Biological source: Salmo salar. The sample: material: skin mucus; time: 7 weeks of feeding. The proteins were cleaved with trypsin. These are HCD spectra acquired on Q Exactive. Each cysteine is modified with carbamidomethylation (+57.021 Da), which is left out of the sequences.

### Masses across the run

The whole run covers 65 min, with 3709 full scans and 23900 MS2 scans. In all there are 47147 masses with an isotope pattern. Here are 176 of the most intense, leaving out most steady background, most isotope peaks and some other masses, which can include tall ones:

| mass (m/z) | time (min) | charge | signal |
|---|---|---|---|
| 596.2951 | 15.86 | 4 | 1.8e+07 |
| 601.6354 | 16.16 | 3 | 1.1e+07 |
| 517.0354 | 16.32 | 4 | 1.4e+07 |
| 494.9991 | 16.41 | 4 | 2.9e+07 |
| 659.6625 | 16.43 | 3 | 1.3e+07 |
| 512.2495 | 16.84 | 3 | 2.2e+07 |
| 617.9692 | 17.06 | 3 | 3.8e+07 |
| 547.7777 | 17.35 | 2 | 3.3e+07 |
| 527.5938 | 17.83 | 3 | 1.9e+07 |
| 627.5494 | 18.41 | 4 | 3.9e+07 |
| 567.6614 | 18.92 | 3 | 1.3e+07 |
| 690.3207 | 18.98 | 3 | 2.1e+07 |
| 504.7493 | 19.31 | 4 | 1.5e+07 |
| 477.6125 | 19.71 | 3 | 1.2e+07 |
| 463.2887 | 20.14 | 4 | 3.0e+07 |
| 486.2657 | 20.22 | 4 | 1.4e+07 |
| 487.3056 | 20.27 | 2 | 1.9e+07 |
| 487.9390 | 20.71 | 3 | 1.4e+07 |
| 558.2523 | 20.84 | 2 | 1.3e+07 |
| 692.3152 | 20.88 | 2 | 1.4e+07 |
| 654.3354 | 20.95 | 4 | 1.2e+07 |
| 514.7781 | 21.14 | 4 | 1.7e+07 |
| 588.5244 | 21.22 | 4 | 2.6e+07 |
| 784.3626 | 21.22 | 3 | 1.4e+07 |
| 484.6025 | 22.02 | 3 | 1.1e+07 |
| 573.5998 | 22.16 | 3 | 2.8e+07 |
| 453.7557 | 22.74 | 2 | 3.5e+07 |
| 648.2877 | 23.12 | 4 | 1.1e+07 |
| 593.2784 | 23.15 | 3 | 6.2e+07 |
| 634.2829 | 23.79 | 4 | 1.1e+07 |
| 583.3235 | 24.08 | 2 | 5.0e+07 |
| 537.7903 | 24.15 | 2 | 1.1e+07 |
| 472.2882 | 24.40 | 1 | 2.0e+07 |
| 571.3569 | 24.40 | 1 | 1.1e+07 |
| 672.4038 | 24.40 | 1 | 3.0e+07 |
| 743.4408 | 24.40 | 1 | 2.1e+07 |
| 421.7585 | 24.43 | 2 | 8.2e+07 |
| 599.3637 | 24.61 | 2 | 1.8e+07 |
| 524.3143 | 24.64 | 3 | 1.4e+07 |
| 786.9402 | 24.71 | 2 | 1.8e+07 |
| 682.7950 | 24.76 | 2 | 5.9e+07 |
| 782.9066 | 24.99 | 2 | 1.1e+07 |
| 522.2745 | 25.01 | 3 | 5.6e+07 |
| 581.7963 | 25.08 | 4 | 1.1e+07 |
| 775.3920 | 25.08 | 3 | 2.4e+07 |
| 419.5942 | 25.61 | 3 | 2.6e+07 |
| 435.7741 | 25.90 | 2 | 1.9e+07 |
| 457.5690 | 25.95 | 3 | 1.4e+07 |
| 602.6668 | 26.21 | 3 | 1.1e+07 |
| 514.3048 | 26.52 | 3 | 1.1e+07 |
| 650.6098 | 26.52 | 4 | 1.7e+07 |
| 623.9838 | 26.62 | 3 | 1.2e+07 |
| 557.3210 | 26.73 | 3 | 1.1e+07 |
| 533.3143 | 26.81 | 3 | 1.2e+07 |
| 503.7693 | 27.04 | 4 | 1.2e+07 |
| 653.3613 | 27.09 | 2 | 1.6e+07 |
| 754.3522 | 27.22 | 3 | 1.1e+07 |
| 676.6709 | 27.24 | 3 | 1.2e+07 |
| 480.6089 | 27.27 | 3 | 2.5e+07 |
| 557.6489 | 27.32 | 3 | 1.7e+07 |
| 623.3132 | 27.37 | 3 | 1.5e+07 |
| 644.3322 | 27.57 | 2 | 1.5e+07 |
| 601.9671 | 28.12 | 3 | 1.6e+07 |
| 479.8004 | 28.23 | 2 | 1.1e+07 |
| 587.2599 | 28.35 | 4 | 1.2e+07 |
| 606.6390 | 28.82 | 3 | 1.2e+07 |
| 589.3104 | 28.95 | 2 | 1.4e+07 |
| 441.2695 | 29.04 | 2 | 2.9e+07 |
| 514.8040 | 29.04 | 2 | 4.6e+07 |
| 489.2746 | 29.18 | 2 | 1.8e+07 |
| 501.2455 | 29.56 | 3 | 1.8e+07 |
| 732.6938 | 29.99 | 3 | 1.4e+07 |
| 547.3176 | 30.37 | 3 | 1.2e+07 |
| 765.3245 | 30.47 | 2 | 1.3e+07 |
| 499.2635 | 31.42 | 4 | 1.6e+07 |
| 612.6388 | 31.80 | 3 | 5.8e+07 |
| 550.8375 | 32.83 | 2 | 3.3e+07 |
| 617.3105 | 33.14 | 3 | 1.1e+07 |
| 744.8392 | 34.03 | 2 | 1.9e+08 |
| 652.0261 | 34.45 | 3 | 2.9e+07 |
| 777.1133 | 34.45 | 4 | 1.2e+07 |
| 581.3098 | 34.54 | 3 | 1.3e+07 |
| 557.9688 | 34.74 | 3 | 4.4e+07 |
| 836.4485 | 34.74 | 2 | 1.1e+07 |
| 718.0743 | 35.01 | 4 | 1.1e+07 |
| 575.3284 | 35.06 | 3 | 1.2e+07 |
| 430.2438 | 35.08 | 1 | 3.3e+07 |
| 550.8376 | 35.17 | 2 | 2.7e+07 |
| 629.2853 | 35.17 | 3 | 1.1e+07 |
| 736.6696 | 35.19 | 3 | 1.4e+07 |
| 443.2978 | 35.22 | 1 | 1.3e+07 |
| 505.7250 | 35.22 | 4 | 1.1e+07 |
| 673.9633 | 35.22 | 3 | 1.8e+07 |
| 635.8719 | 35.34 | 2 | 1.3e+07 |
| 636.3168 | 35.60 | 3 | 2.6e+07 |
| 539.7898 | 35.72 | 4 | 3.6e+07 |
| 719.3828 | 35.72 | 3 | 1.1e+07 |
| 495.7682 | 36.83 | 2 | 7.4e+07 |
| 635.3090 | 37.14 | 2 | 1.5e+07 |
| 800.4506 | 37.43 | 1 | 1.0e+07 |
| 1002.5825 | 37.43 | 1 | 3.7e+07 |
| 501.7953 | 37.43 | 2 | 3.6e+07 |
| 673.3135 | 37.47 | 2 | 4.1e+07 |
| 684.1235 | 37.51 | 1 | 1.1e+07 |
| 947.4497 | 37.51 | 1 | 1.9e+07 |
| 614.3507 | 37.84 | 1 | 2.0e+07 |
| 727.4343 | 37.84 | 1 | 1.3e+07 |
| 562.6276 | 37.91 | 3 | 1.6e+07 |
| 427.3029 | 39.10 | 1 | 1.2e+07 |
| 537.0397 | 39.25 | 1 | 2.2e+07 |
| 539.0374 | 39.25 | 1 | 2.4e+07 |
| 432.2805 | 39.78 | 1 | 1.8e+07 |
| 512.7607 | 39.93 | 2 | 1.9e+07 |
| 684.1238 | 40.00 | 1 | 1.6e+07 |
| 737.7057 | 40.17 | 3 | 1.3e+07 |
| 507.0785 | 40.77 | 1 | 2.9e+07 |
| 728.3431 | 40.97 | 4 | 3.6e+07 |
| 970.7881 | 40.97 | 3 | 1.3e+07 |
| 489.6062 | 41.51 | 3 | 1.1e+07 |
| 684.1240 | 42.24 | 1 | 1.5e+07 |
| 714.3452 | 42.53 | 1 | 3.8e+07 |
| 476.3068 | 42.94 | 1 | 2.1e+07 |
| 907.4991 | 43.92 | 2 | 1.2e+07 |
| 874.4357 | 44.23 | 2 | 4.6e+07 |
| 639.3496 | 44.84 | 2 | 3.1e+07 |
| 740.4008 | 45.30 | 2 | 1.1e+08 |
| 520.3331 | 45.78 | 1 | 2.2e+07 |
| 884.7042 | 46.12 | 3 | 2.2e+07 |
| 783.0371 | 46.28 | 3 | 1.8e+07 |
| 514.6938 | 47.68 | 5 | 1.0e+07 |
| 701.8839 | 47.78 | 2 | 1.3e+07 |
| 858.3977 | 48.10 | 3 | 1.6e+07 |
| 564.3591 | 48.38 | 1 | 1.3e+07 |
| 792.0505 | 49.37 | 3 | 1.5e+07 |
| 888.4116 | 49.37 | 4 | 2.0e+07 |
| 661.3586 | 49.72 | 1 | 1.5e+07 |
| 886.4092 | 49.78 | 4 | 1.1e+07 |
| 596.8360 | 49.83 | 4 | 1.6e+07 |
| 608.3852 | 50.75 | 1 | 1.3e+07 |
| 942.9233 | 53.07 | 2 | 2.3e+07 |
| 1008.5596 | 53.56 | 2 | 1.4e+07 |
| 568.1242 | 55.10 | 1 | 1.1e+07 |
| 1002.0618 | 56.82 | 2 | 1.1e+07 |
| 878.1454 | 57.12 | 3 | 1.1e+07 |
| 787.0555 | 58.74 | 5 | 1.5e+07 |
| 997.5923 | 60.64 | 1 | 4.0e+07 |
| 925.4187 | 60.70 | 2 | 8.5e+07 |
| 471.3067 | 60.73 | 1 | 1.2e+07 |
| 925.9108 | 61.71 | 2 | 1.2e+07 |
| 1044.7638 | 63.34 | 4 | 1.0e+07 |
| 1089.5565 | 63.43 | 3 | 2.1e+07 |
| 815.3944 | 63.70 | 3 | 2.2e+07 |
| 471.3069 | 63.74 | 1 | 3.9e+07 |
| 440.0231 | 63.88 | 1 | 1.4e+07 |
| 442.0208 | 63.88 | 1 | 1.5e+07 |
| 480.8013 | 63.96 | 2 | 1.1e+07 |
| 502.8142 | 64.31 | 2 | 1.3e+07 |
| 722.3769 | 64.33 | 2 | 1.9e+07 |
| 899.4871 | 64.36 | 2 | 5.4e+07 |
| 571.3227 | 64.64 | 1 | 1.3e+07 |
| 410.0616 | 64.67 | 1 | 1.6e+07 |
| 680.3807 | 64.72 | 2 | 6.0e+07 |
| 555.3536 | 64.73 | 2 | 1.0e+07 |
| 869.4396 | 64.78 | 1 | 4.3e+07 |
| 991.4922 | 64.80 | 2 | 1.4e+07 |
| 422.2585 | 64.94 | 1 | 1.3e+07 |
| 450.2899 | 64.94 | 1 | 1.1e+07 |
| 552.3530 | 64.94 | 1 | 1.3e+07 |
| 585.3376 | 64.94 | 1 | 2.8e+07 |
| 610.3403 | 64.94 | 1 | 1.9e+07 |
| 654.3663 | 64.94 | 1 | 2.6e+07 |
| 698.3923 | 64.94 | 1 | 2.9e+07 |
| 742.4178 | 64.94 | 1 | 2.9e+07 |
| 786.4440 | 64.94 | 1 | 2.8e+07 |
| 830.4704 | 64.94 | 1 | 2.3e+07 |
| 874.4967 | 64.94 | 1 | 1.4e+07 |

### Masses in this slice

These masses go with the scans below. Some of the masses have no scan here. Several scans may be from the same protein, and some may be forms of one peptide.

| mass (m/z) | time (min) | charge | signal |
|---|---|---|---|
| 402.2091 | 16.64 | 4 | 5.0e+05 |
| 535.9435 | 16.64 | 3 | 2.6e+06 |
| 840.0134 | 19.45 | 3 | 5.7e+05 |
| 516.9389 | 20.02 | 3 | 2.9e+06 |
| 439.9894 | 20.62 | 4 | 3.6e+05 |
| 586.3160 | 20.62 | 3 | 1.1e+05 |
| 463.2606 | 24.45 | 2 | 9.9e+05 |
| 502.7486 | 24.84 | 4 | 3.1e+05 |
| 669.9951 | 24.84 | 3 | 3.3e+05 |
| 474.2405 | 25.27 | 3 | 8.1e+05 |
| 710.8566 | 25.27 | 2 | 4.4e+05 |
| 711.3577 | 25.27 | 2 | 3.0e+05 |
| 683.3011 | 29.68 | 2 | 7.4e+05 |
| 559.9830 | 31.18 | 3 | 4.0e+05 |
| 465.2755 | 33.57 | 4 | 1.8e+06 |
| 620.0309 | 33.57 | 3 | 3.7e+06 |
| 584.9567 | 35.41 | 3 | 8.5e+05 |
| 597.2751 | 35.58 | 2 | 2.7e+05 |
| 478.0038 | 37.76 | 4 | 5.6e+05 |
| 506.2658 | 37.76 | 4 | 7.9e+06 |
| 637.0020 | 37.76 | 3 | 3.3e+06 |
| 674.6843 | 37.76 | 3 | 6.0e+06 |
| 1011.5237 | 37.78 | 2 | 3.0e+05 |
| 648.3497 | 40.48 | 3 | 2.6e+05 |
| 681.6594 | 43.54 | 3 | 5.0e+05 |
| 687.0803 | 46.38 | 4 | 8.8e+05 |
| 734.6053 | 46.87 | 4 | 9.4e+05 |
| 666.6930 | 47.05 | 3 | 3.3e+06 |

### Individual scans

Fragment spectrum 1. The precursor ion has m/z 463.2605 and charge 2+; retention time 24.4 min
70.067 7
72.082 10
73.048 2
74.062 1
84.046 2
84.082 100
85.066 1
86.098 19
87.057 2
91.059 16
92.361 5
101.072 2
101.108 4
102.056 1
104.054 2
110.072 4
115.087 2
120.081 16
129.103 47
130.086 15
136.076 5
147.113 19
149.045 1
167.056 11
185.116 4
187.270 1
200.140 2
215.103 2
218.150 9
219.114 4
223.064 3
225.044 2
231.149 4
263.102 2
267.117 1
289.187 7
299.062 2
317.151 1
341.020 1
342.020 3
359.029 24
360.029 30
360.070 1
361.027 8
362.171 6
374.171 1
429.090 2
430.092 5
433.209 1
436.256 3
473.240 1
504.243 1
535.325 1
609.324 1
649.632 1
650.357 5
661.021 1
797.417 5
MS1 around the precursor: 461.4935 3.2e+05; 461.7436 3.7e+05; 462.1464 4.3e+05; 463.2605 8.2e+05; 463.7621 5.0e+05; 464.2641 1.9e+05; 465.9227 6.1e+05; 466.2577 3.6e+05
Peaks accounted for: {"y1": 147.11, "y2": 218.15, "y3": 289.19, "y4": 436.26, "y5": 535.33, "y6": 650.36, "y7": 797.42, "y1-H2O": 129.10, "y1-NH3": 130.09, "y2-H2O": 200.14, "b3-NH3": 374.17, "b4-NH3": 473.24, "a1": 101.11, "FDV internal": 362.17, "DVFA internal": 433.21, "immonium V": 72.08, "immonium K-NH3": 84.08, "immonium F": 120.08}
Proposed peptide: KFDVFAAK
Certainty: 99%

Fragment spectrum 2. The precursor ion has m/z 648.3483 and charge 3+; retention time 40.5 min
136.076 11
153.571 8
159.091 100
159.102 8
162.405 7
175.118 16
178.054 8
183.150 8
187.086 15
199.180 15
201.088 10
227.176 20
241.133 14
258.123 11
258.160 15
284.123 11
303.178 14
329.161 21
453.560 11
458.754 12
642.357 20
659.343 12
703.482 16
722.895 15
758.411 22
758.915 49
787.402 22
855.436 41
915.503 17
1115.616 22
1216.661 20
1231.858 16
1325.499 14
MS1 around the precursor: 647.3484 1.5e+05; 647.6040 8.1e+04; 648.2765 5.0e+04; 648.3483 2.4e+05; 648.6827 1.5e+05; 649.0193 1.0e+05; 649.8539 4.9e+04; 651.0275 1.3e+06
Peaks accounted for: {"y1": 175.12, "y2": 303.18, "y5": 659.34, "y6": 787.40, "y7": 915.50, "y9": 1115.62, "y10": 1216.66, "y12++": 722.90, "y13++": 758.41, "b3": 329.16, "p-H2O+++": 642.36, "AE internal": 201.09, "AW internal": 258.12, "immonium W": 159.09}
Proposed peptide: AAWVAEVTSLKQQVEQR
Certainty: 99%

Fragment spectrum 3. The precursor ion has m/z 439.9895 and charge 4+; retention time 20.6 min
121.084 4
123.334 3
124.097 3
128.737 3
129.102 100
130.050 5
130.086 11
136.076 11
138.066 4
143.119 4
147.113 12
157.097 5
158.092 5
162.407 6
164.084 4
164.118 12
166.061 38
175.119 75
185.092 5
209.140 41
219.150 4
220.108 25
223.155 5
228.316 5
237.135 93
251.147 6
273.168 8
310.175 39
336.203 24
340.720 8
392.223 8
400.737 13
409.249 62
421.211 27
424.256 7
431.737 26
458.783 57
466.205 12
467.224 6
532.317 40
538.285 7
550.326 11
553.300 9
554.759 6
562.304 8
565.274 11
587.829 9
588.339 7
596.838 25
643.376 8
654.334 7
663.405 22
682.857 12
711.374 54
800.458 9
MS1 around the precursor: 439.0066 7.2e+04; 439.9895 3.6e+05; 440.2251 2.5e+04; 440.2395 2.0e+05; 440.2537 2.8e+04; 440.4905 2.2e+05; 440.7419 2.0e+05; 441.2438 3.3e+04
Peaks accounted for: {"y1": 175.12, "y5++": 340.72, "y6++": 409.25, "y6+++": 273.17, "y7++": 458.78, "y8++": 532.32, "y9++": 596.84, "y11++": 682.86, "y12++": 711.37, "b2": 237.14, "b3": 336.20, "b6": 565.27, "y1-NH3": 158.09, "y4-NH3": 550.33, "y5-NH3": 663.41, "y6-NH3": 800.46, "y6-NH3++": 400.74, "y9-H2O++": 587.83, "a2": 209.14, "VG-CO internal": 129.10, "VG internal": 157.10}
Proposed peptide: VHVGGDEFVHLRVHR
Certainty: 99%

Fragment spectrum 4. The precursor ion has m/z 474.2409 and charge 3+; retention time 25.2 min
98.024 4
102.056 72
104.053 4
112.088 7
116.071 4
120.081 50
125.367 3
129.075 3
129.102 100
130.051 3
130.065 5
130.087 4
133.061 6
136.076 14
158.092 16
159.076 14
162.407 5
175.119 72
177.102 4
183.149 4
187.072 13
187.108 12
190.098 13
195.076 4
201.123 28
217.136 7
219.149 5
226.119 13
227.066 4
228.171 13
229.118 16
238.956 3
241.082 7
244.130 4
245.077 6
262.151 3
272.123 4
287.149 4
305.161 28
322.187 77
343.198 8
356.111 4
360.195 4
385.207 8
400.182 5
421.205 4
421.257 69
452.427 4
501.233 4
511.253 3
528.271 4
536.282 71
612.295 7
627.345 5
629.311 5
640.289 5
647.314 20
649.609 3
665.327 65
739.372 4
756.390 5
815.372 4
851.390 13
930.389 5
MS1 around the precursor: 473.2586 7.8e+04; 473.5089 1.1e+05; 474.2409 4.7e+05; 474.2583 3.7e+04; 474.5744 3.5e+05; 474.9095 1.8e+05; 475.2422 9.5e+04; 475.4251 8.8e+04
Peaks accounted for: {"y1": 175.12, "y2": 322.19, "y3": 421.26, "y4": 536.28, "y5": 665.33, "y7": 851.39, "b2": 228.17, "b3": 343.20, "b6": 627.35, "b7": 756.39, "y1-NH3": 158.09, "y2-NH3": 305.16, "y5-H2O": 647.31, "GE-CO internal": 159.08, "GE internal": 187.07, "DL-CO internal": 201.12, "ED-H2O internal": 227.07, "DL internal": 229.12, "KD internal": 244.13, "ED internal": 245.08, "DLNG internal": 400.18, "immonium E": 102.06, "immonium R-NH3": 112.09, "immonium F": 120.08}
Proposed peptide: VKDLNGEEDVFR
Certainty: 98%

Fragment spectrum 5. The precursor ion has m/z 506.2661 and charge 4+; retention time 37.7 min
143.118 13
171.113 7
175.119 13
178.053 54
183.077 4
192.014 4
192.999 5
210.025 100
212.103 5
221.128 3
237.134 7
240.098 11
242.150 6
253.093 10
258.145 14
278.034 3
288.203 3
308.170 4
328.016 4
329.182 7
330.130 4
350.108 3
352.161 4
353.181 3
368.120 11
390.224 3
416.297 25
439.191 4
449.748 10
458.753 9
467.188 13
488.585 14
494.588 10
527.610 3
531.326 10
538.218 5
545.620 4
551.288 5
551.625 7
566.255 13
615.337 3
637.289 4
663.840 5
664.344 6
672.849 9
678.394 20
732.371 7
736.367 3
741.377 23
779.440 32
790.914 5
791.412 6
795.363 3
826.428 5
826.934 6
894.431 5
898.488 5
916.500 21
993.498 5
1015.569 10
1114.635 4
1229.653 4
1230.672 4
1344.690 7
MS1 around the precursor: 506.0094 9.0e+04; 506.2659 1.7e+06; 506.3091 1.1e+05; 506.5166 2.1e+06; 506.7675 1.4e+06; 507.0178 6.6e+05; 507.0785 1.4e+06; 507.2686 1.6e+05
Peaks accounted for: {"y1": 175.12, "y2": 288.20, "y3": 416.30, "y4": 531.33, "y5": 678.39, "y6": 779.44, "y6++": 390.22, "y7": 916.50, "y7++": 458.75, "y8": 1015.57, "y9": 1114.64, "y10": 1229.65, "y10++": 615.34, "y11": 1344.69, "y11++": 672.85, "y12++": 741.38, "y12+++": 494.59, "y13++": 790.91, "y13+++": 527.61, "y14++": 826.43, "y14+++": 551.29, "y7-H2O": 898.49, "y7-H2O++": 449.75, "y11-H2O++": 663.84, "y12-H2O++": 732.37, "b2-H2O": 183.08, "b3-H2O": 240.10, "b4-H2O": 353.18, "GI-CO internal": 143.12, "GI internal": 171.11, "VH internal": 237.13, "GIA internal": 242.15, "HD internal": 253.09, "SGI internal": 258.15, "AVH internal": 308.17, "SGIA internal": 329.18, "DDV internal": 330.13, "VHD internal": 352.16, "HDD internal": 368.12, "VHDD internal": 467.19, "y14+++ isotope": 551.63, "y11-H2O++ isotope": 664.34, "y13++ isotope": 791.41, "y14++ isotope": 826.93}
Proposed peptide: (ac)-ASGIAVHDDVVHTFDKIR
Certainty: 99%

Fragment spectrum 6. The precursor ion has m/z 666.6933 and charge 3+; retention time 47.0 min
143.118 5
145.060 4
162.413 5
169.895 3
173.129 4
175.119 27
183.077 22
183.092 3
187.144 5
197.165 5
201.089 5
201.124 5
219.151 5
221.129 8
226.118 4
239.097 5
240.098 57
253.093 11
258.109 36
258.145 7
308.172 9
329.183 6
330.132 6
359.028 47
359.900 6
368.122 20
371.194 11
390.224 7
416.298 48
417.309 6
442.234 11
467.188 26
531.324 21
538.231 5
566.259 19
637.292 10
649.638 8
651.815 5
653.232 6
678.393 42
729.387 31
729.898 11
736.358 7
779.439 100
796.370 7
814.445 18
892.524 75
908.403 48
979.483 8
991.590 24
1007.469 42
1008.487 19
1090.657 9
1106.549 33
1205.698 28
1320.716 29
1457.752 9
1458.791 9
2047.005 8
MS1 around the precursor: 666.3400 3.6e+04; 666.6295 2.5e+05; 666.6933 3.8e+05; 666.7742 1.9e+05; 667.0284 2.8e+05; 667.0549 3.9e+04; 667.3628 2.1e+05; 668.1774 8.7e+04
Peaks accounted for: {"y1": 175.12, "y3": 416.30, "y4": 531.32, "y5": 678.39, "y6": 779.44, "y6++": 390.22, "y7": 892.52, "y8": 991.59, "y9": 1090.66, "y10": 1205.70, "y11": 1320.72, "y12": 1457.75, "y12++": 729.39, "y14++": 814.45, "b2": 201.09, "b3": 258.11, "b4": 371.19, "b5": 442.23, "b9": 908.40, "b10": 1007.47, "b11": 1106.55, "b2-H2O": 183.08, "b3-H2O": 240.10, "a10": 979.48, "SG internal": 145.06, "HD internal": 253.09, "SGI internal": 258.15, "AVH internal": 308.17, "SGIA internal": 329.18, "DDV internal": 330.13, "HDD internal": 368.12, "VHDD internal": 467.19}
Proposed peptide: (ac)-ASGIAVHDDVVLTFDKIR
Certainty: 99%

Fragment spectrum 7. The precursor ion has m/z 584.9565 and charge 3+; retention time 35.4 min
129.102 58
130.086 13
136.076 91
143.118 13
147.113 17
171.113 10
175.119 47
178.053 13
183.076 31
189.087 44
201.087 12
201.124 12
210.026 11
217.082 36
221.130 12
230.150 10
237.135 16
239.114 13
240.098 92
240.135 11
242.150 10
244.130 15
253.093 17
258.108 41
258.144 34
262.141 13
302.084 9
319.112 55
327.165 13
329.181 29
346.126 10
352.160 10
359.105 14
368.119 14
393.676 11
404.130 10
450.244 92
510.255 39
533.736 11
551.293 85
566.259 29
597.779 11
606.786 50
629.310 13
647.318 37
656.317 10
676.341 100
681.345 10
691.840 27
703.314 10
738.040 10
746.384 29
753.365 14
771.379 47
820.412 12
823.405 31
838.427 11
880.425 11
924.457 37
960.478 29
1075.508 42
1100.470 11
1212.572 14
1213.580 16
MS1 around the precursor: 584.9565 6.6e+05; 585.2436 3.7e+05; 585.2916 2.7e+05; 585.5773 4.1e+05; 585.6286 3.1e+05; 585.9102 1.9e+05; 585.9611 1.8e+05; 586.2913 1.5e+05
Compared with scan 5, this peptide measures about 269.19 Da lighter. Moved by the same mass: scan 5's y3 to 147.11 (y1 here), y4 to 262.14 (y2 here), y6 to 510.26 (y4 here), y7 to 647.32 (y5 here), y8 to 746.38 (y6 here).
Peaks accounted for: {"y1": 147.11, "y2": 262.14, "y4": 510.26, "y5": 647.32, "y6": 746.38, "y8": 960.48, "y9": 1075.51, "y10": 1212.57, "y10++": 606.79, "y11++": 656.32, "y12++": 691.84, "y15++": 820.41, "b2": 201.09, "b3": 258.11, "y1-H2O": 129.10, "y1-NH3": 130.09, "y2-H2O": 244.13, "y5-H2O": 629.31, "y10-H2O++": 597.78, "b2-H2O": 183.08, "b3-H2O": 240.10, "SGI-H2O internal": 240.14, "GIA internal": 242.15, "SGI internal": 258.14, "SGIA internal": 329.18, "VHD internal": 352.16, "HDD internal": 368.12, "y10 isotope": 1213.58}
Proposed peptide: (ac)-ASGIAVHDDVVHTFDK
Certainty: 99%

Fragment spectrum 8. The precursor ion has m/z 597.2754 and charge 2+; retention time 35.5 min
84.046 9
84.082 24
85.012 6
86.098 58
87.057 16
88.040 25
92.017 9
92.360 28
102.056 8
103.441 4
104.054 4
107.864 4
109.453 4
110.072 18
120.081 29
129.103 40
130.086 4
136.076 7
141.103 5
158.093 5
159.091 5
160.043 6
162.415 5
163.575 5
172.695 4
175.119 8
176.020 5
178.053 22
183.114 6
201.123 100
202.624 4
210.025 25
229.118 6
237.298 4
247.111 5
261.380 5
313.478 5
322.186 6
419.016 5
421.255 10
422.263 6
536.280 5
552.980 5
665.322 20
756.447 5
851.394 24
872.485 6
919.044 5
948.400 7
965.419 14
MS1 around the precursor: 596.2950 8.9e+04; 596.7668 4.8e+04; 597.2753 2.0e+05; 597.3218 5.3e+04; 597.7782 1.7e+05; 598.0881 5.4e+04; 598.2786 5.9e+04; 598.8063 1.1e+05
Compared with scan 4, the neutral mass is about 227.16 Da lighter. The peaks in common include that scan's y1, y2, y3, y4, y5 and y7.
Peaks accounted for: {"y1": 175.12, "y2": 322.19, "y3": 421.26, "y4": 536.28, "y5": 665.32, "y7": 851.39, "y8": 965.42, "b2": 229.12, "y1-NH3": 158.09, "y8-NH3": 948.40, "a1": 88.04, "a2": 201.12, "immonium L/I": 86.10, "immonium E": 102.06, "immonium F": 120.08}
Proposed peptide: DLNGEEDVFR
Certainty: 99%

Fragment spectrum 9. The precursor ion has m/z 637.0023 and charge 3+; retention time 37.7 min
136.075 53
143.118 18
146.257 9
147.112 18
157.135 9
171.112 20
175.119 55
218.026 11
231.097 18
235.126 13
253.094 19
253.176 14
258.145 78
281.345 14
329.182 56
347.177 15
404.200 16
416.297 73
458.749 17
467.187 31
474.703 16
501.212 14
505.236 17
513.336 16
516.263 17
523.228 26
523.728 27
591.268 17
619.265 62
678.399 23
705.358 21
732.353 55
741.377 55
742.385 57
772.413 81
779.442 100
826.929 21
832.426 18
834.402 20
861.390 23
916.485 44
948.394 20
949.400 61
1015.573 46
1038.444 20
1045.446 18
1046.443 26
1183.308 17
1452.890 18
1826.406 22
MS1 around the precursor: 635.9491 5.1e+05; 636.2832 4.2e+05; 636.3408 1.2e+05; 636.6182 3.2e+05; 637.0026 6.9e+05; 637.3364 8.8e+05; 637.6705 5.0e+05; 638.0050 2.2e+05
Relative to scan 5, the neutral mass is about 113.05 Da lighter. The two peak together, so the shorter may have broken off the longer in the ion source. Shared peaks include scan 5's y1, y3, y5, y6, y7++, y8 and y12++.
Peaks accounted for: {"y1": 175.12, "y3": 416.30, "y5": 678.40, "y6": 779.44, "y7++": 458.75, "y8": 1015.57, "y12++": 741.38, "b3": 258.15, "b4": 329.18, "VHDD internal": 467.19, "HTFD internal": 501.21}
Proposed peptide: SGIAVHDDVVHTFDKIR
Certainty: 99%

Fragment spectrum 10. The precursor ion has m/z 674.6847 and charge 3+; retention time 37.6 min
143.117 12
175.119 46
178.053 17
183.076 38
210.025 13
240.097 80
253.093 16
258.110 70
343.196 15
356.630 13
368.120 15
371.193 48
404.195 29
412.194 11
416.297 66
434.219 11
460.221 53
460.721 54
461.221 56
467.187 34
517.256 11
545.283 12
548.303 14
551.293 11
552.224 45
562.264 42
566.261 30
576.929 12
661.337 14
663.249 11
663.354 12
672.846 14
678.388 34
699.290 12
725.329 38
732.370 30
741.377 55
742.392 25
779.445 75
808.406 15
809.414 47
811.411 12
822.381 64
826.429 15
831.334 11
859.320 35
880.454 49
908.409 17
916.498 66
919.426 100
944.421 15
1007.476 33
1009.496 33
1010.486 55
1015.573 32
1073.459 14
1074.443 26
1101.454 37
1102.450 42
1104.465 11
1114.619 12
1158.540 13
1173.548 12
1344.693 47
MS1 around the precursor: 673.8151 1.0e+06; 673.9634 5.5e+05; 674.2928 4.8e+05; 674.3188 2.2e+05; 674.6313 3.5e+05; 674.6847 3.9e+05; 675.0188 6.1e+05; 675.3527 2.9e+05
Same neutral mass as scan 5, in a different charge state and at about the same time. Recurring here: that scan's y6, y7, y8, y9, y11, y11++, y12++ and y14++.
Peaks accounted for: {"y1": 175.12, "y3": 416.30, "y5": 678.39, "y6": 779.45, "y7": 916.50, "y8": 1015.57, "y9": 1114.62, "y11": 1344.69, "y11++": 672.85, "y12++": 741.38, "y14++": 826.43, "b3": 258.11, "b4": 371.19, "b9": 908.41, "b10": 1007.48, "y12-H2O++": 732.37, "b2-H2O": 183.08, "b3-H2O": 240.10, "a4": 343.20, "HDD internal": 368.12, "VHDD internal": 467.19}
Proposed peptide: (ac)-ASGIAVHDDVVHTFDKIR
Certainty: 99%

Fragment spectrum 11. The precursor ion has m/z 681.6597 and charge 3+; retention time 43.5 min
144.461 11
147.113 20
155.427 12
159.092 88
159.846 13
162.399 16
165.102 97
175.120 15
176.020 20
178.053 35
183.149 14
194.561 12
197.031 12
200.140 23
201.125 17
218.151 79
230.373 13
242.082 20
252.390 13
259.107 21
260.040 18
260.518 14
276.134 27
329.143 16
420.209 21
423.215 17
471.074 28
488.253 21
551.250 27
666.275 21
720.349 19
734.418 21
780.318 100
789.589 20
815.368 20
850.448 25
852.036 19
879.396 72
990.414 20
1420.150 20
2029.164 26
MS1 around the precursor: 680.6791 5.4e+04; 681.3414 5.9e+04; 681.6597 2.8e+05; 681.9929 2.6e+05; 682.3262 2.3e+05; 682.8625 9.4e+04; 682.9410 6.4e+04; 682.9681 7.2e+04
Peaks accounted for: {"y1": 147.11, "y2": 218.15, "y4": 420.21, "y5": 551.25, "y6": 666.28, "y7": 780.32, "y8": 879.40, "b2": 276.13, "b7": 850.45, "y2-H2O": 200.14, "y2-NH3": 201.13, "y9-NH3": 990.41, "b2-NH3": 259.11, "VND internal": 329.14, "immonium W": 159.09}
Proposed peptide: FQGLKFEWQVNDMSDAK
Certainty: 99%

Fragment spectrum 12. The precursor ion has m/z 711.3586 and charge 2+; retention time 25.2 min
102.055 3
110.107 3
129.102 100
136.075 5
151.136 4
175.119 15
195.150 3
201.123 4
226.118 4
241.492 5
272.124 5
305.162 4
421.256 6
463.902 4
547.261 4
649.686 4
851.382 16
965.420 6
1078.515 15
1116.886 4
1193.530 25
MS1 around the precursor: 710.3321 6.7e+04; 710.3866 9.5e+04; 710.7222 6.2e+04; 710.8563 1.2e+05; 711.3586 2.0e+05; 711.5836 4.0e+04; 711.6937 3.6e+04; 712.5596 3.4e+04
Peaks accounted for: {"y1": 175.12, "y3": 421.26, "y7": 851.38, "y8": 965.42, "y9": 1078.52, "y10": 1193.53, "y2-NH3": 305.16, "immonium E": 102.06}
Proposed peptide: VKDLNGEEDVFR as its M+1 isotope
Certainty: 98%

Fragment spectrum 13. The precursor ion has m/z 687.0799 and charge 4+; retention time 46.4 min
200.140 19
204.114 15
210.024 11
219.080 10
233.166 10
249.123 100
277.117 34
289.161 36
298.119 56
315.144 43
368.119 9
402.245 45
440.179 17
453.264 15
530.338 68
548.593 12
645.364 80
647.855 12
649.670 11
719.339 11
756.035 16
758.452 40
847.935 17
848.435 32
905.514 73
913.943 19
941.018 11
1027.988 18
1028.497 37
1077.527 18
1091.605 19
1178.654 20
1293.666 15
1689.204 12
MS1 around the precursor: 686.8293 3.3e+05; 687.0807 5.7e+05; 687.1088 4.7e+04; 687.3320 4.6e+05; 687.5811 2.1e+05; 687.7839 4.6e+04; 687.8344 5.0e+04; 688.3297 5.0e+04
Peaks accounted for: {"y3": 289.16, "y4": 402.25, "y5": 530.34, "y6": 645.36, "y7": 758.45, "y8": 905.51, "y8++": 453.26, "y10": 1091.61, "y11": 1178.65, "y12": 1293.67, "y16++": 847.94, "y19++": 1027.99, "y20++": 1077.53, "b2": 277.12, "a2": 249.12, "AK internal": 200.14, "MS internal": 219.08, "WQ internal": 315.14, "y16++ isotope": 848.44, "y19++ isotope": 1028.50}
Proposed peptide: FEWQVNDMSDAKDSSVFIDKLGGR as its M+1 isotope
Certainty: 99%

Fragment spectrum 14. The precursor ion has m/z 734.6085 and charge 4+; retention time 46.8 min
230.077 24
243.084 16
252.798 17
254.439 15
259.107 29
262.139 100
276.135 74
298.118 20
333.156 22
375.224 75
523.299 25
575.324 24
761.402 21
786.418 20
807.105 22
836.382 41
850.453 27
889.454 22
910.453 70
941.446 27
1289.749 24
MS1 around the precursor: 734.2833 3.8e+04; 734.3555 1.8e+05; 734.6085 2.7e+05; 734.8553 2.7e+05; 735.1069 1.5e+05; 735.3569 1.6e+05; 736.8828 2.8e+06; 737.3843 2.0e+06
Peaks accounted for: {"y2": 262.14, "y3": 375.22, "y8": 910.45, "y15++": 836.38, "b2": 276.14, "b3": 333.16, "b7": 850.45, "b2-NH3": 259.11, "ND internal": 230.08}
Proposed peptide: FQGLKFEWQVNDMSDAKDSSVFIDK as its M+1 isotope
Certainty: 90%

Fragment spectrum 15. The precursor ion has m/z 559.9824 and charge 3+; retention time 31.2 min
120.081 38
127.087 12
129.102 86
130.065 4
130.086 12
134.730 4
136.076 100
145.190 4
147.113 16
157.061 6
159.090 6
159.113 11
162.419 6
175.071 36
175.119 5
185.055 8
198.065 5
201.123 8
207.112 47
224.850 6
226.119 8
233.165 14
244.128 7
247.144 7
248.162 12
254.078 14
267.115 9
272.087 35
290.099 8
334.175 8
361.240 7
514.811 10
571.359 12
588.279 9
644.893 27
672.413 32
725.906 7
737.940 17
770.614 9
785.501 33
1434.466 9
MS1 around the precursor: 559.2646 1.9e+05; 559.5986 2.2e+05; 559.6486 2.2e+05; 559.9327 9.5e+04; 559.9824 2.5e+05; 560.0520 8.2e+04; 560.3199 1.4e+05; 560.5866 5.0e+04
Peaks accounted for: {"y1": 147.11, "y7": 672.41, "y8": 785.50, "y10++": 514.81, "y11++": 571.36, "y12++": 644.89, "y14++": 737.94, "b3": 290.10, "y1-H2O": 129.10, "y1-NH3": 130.09, "b2-H2O": 185.06, "b3-H2O": 272.09, "a2": 175.07, "SVF internal": 334.18, "immonium F": 120.08}
Proposed peptide: DSSVFIDKLGGRGVVK as its M+1 isotope
Certainty: 99%

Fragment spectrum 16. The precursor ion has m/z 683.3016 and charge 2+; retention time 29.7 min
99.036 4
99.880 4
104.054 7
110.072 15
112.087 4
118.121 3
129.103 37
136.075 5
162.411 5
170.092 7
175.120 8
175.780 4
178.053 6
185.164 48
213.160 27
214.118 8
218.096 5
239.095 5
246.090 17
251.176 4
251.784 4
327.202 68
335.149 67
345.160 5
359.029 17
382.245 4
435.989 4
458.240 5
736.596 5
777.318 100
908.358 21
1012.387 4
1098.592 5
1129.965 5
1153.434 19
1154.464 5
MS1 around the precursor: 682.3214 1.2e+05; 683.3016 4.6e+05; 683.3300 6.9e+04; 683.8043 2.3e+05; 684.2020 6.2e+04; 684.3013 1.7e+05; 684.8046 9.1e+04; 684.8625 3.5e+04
Peaks accounted for: {"y1": 175.12, "y2": 335.15, "y6": 777.32, "y7": 908.36, "y9": 1153.43, "b2": 213.16, "b3": 327.20, "b4": 458.24, "a2": 185.16, "VN internal": 214.12, "NM-CO internal": 218.10, "NM internal": 246.09, "VNM internal": 345.16, "immonium M": 104.05, "immonium R-NH3": 112.09}
Proposed peptide: IVNMMPTEDCR
Certainty: 99%

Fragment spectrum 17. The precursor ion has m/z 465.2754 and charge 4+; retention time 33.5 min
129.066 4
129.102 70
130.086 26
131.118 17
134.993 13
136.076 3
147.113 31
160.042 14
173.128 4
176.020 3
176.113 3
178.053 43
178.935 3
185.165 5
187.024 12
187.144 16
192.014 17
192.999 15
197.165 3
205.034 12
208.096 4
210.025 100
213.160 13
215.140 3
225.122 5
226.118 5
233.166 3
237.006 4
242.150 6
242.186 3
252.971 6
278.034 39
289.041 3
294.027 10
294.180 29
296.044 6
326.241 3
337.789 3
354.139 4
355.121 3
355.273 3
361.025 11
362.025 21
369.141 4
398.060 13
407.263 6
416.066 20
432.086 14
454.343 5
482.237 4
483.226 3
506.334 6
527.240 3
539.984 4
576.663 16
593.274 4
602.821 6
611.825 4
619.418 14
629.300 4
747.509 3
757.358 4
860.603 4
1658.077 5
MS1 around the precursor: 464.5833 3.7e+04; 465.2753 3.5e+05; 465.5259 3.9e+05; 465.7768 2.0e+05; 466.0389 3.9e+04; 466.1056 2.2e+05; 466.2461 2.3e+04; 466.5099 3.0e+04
Peaks accounted for: {"y1": 147.11, "y2": 294.18, "y3": 407.26, "y4": 506.33, "y5": 619.42, "y6": 747.51, "y7": 860.60, "b2": 242.15, "y1-H2O": 129.10, "y1-NH3": 130.09, "b2-NH3": 225.12, "b11-NH3++": 611.83}
Proposed peptide: LQGADKQEQLKLVLFK
Certainty: 99%

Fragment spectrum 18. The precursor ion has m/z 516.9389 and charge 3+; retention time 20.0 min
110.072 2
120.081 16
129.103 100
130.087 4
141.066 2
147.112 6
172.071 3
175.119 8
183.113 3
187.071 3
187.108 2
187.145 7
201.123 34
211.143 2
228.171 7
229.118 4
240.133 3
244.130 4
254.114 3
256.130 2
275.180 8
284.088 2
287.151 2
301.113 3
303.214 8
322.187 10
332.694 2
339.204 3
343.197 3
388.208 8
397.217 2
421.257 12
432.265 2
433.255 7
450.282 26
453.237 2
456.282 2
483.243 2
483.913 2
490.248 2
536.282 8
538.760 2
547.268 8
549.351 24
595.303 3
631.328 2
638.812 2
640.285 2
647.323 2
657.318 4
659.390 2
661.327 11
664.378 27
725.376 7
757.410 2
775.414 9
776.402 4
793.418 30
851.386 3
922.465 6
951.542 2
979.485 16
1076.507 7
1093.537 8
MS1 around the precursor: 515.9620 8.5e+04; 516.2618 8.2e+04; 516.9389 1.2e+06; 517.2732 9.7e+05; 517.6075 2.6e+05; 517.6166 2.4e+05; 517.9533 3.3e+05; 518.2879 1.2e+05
Relative to scan 4, the neutral mass is about 128.09 Da heavier. Shared peaks include that scan's b2 and b3. Shifted by that mass: scan 4's y1 to 303.21 (y2 here), y2 to 450.28 (y3 here), y3 to 549.35 (y4 here), y4 to 664.38 (y5 here), y5 to 793.42 (y6 here).
Peaks accounted for: {"y1": 147.11, "y2": 303.21, "y3": 450.28, "y4": 549.35, "y4++": 275.18, "y5": 664.38, "y5++": 332.69, "y6": 793.42, "y6++": 397.22, "y7": 922.47, "y8": 979.49, "y8++": 490.25, "y9": 1093.54, "y9++": 547.27, "y11++": 661.33, "y12++": 725.38, "b2": 228.17, "b3": 343.20, "b4": 456.28, "y1-H2O": 129.10, "y1-NH3": 130.09, "y3-NH3": 433.26, "y6-H2O": 775.41, "y6-NH3": 776.40, "y6-H2O++": 388.21, "y9-NH3": 1076.51, "y9-NH3++": 538.76, "y10-NH3++": 595.30, "b2-NH3": 211.14, "NG internal": 172.07, "GE internal": 187.07, "DL-CO internal": 201.12, "DL internal": 229.12, "KD internal": 244.13, "NGE internal": 301.11, "immonium F": 120.08}
Proposed peptide: VKDLNGEEDVFRK
Certainty: 99%

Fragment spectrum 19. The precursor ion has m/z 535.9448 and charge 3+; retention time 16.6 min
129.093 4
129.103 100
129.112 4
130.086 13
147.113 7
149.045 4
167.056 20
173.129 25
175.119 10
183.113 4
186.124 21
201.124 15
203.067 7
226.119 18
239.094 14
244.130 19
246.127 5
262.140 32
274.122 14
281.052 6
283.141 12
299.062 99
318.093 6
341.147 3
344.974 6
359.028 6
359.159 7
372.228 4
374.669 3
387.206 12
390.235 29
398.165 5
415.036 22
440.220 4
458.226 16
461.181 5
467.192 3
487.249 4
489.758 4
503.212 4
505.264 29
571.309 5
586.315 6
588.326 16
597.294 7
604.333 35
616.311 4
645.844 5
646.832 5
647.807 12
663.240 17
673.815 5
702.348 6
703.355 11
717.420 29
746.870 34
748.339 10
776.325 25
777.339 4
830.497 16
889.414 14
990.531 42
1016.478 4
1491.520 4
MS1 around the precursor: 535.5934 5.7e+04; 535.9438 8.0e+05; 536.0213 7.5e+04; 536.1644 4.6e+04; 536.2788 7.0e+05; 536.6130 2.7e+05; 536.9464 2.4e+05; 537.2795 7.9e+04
Peaks accounted for: {"y1": 147.11, "y2": 262.14, "y3": 390.24, "y4": 505.26, "y5": 604.33, "y6": 717.42, "y7": 830.50, "y8": 990.53, "y10++": 588.33, "y11++": 645.84, "y12++": 703.36, "y13++": 746.87, "b2": 201.12, "b7": 776.33, "b8": 889.41, "y1-H2O": 129.10, "y1-NH3": 130.09, "y2-H2O": 244.13, "y3-H2O": 372.23, "y4-H2O": 487.25, "y5-H2O": 586.32, "b2-H2O": 183.11, "a2": 173.13, "GK internal": 186.12, "SD internal": 203.07, "CI-CO internal": 246.13, "CI internal": 274.12, "SDD internal": 318.09, "DKD internal": 359.16, "CII internal": 387.21, "VDKD internal": 458.23, "DGKC internal": 461.18}
Proposed peptide: ISDDGKCIIVDKDK
Certainty: 99%

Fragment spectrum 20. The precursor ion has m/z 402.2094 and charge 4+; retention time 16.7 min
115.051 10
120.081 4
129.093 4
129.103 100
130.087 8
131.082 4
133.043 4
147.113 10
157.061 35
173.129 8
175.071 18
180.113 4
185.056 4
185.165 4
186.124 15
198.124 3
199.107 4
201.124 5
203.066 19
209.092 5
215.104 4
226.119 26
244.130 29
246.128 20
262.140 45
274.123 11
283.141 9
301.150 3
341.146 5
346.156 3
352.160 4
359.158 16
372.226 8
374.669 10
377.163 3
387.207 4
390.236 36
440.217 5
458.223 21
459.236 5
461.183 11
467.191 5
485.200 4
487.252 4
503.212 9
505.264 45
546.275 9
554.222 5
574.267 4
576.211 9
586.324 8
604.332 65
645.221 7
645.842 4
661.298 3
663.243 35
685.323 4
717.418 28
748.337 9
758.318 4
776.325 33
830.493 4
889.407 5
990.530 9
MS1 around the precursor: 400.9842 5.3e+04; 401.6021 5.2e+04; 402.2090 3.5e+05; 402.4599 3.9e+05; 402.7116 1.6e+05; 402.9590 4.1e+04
The same neutral mass as scan 19, at another charge and at about the same time. Recurring here: scan 19's y2, y3, y4, y5, y6, y7, y8 and y11++.
Peaks accounted for: {"y1": 147.11, "y2": 262.14, "y3": 390.24, "y4": 505.26, "y5": 604.33, "y6": 717.42, "y7": 830.49, "y8": 990.53, "y11++": 645.84, "b2": 201.12, "b7": 776.33, "b8": 889.41, "y1-H2O": 129.10, "y1-NH3": 130.09, "y2-H2O": 244.13, "y3-H2O": 372.23, "y4-H2O": 487.25, "y5-H2O": 586.32, "b7-H2O": 758.32, "a2": 173.13, "SD-CO internal": 175.07, "SD-H2O internal": 185.06, "GK internal": 186.12, "SD internal": 203.07, "VD internal": 215.10, "CI-CO internal": 246.13, "CI internal": 274.12, "DGK internal": 301.15, "GKC internal": 346.16, "DKD internal": 359.16, "CII internal": 387.21, "VDKD internal": 458.22, "DGKC internal": 461.18, "immonium C(cam)": 133.04}
Proposed peptide: ISDDGKCIIVDKDK
Certainty: 99%

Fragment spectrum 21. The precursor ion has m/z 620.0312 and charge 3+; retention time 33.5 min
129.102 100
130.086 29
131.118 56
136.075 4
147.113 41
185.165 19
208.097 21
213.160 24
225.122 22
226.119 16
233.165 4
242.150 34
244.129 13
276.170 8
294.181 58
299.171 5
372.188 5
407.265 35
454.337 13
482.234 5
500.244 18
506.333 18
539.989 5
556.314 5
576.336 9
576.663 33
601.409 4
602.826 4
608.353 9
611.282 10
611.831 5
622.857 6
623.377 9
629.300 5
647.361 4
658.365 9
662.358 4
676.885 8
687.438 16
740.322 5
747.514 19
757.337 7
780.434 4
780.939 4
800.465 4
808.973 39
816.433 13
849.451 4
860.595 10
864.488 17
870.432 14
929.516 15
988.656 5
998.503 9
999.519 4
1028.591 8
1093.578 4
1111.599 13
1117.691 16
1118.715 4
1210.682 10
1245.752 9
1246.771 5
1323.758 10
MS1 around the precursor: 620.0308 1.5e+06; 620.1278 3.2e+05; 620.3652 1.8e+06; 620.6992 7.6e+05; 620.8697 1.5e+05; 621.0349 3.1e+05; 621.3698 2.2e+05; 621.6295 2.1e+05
Same neutral mass as scan 17, at another charge and at about the same time. Shared peaks include that scan's b2, y1, y2, y3, y4, y6 and y7.
Peaks accounted for: {"y1": 147.11, "y2": 294.18, "y3": 407.27, "y4": 506.33, "y6": 747.51, "y7": 860.60, "y8": 988.66, "y9": 1117.69, "y10": 1245.75, "y10++": 623.38, "y14++": 808.97, "b2": 242.15, "b3": 299.17, "b8": 870.43, "b12++": 676.89, "y1-H2O": 129.10, "y1-NH3": 130.09, "y2-H2O": 276.17, "y14-NH3++": 800.47, "y15-NH3++": 864.49, "b2-NH3": 225.12, "b11-NH3++": 611.83, "LV-CO internal": 185.17, "LV internal": 213.16, "DK internal": 244.13, "DKQ internal": 372.19, "LKLV internal": 454.34}
Proposed peptide: LQGADKQEQLKLVLFK
Certainty: 99%

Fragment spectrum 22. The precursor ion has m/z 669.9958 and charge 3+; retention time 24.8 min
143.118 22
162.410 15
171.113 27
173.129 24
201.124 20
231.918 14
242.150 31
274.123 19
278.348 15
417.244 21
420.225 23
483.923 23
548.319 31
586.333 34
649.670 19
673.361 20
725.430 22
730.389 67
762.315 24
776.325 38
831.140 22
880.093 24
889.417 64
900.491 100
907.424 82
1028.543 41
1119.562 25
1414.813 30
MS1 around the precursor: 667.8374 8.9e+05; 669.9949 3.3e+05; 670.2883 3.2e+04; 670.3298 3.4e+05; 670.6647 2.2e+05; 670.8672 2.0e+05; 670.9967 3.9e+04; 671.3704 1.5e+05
Peaks accounted for: {"y3": 420.23, "y4": 548.32, "y7": 907.42, "y9": 1119.56, "b2": 201.12, "b7": 776.33, "b8": 889.42, "a2": 173.13}
Proposed peptide: ISDDGKCIIVDEDKCLK
Certainty: 90%

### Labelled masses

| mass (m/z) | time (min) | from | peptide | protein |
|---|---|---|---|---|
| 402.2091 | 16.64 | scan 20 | ISDDGKCIIVDKDK | COF2 |
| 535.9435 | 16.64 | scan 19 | ISDDGKCIIVDKDK | COF2 |
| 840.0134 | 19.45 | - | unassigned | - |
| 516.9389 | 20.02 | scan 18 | VKDLNGEEDVFRK | COF2 |
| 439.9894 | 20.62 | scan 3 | VHVGGDEFVHLRVHR | CYTB |
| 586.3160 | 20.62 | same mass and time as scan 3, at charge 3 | VHVGGDEFVHLRVHR | CYTB |
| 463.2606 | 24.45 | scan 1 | KFDVFAAK | CYTB |
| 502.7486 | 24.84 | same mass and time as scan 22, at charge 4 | ISDDGKCIIVDEDKCLK | a variant or close relative of COF2 |
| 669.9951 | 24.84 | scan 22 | ISDDGKCIIVDEDKCLK | a variant or close relative of COF2 |
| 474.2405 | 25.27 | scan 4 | VKDLNGEEDVFR | COF2 |
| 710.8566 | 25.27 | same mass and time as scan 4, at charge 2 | VKDLNGEEDVFR | COF2 |
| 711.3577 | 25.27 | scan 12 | VKDLNGEEDVFR as its M+1 isotope | COF2 |
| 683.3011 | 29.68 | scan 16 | IVNMMPTEDCR | COF2 |
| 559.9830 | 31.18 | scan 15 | DSSVFIDKLGGRGVVK as its M+1 isotope | COF2 |
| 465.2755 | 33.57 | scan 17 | LQGADKQEQLKLVLFK | COF2 |
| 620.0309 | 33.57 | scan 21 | LQGADKQEQLKLVLFK | COF2 |
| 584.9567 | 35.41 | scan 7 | (ac)-ASGIAVHDDVVHTFDK | COF2 |
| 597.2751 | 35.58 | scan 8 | DLNGEEDVFR | COF2 |
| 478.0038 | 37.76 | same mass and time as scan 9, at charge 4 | SGIAVHDDVVHTFDKIR | COF2 |
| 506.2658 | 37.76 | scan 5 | (ac)-ASGIAVHDDVVHTFDKIR | COF2 |
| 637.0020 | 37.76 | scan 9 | SGIAVHDDVVHTFDKIR | COF2 |
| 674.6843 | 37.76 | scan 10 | (ac)-ASGIAVHDDVVHTFDKIR | COF2 |
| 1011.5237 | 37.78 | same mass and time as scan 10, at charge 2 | (ac)-ASGIAVHDDVVHTFDKIR | COF2 |
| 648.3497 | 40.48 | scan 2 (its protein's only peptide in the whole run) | AAWVAEVTSLKQQVEQR | Pollen-specific leucine-rich repeat extensin-like protein 1 (A0A1S3QST0) (rests on one peptide) |
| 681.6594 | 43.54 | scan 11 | FQGLKFEWQVNDMSDAK | COF2 |
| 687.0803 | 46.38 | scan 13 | FEWQVNDMSDAKDSSVFIDKLGGR as its M+1 isotope | COF2 |
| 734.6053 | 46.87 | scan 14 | FQGLKFEWQVNDMSDAKDSSVFIDK as its M+1 isotope | COF2 |
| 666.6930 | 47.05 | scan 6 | (ac)-ASGIAVHDDVVLTFDKIR | a variant or close relative of COF2 |

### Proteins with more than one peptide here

- Scans 1 and 3: 2 peptides of Cystatin-B (CYTB, B5XDV8). These scans cover residues 34-41 and 57-71 of its 98 residues.
- Scans 4, 5, 6, 7, 8, 9, 10, 11, 12, 13, 14, 15, 16, 17, 18, 19, 20, 21 and 22: 15 peptides of Cofilin-2 (COF2, B9ELX6) or of its close relatives.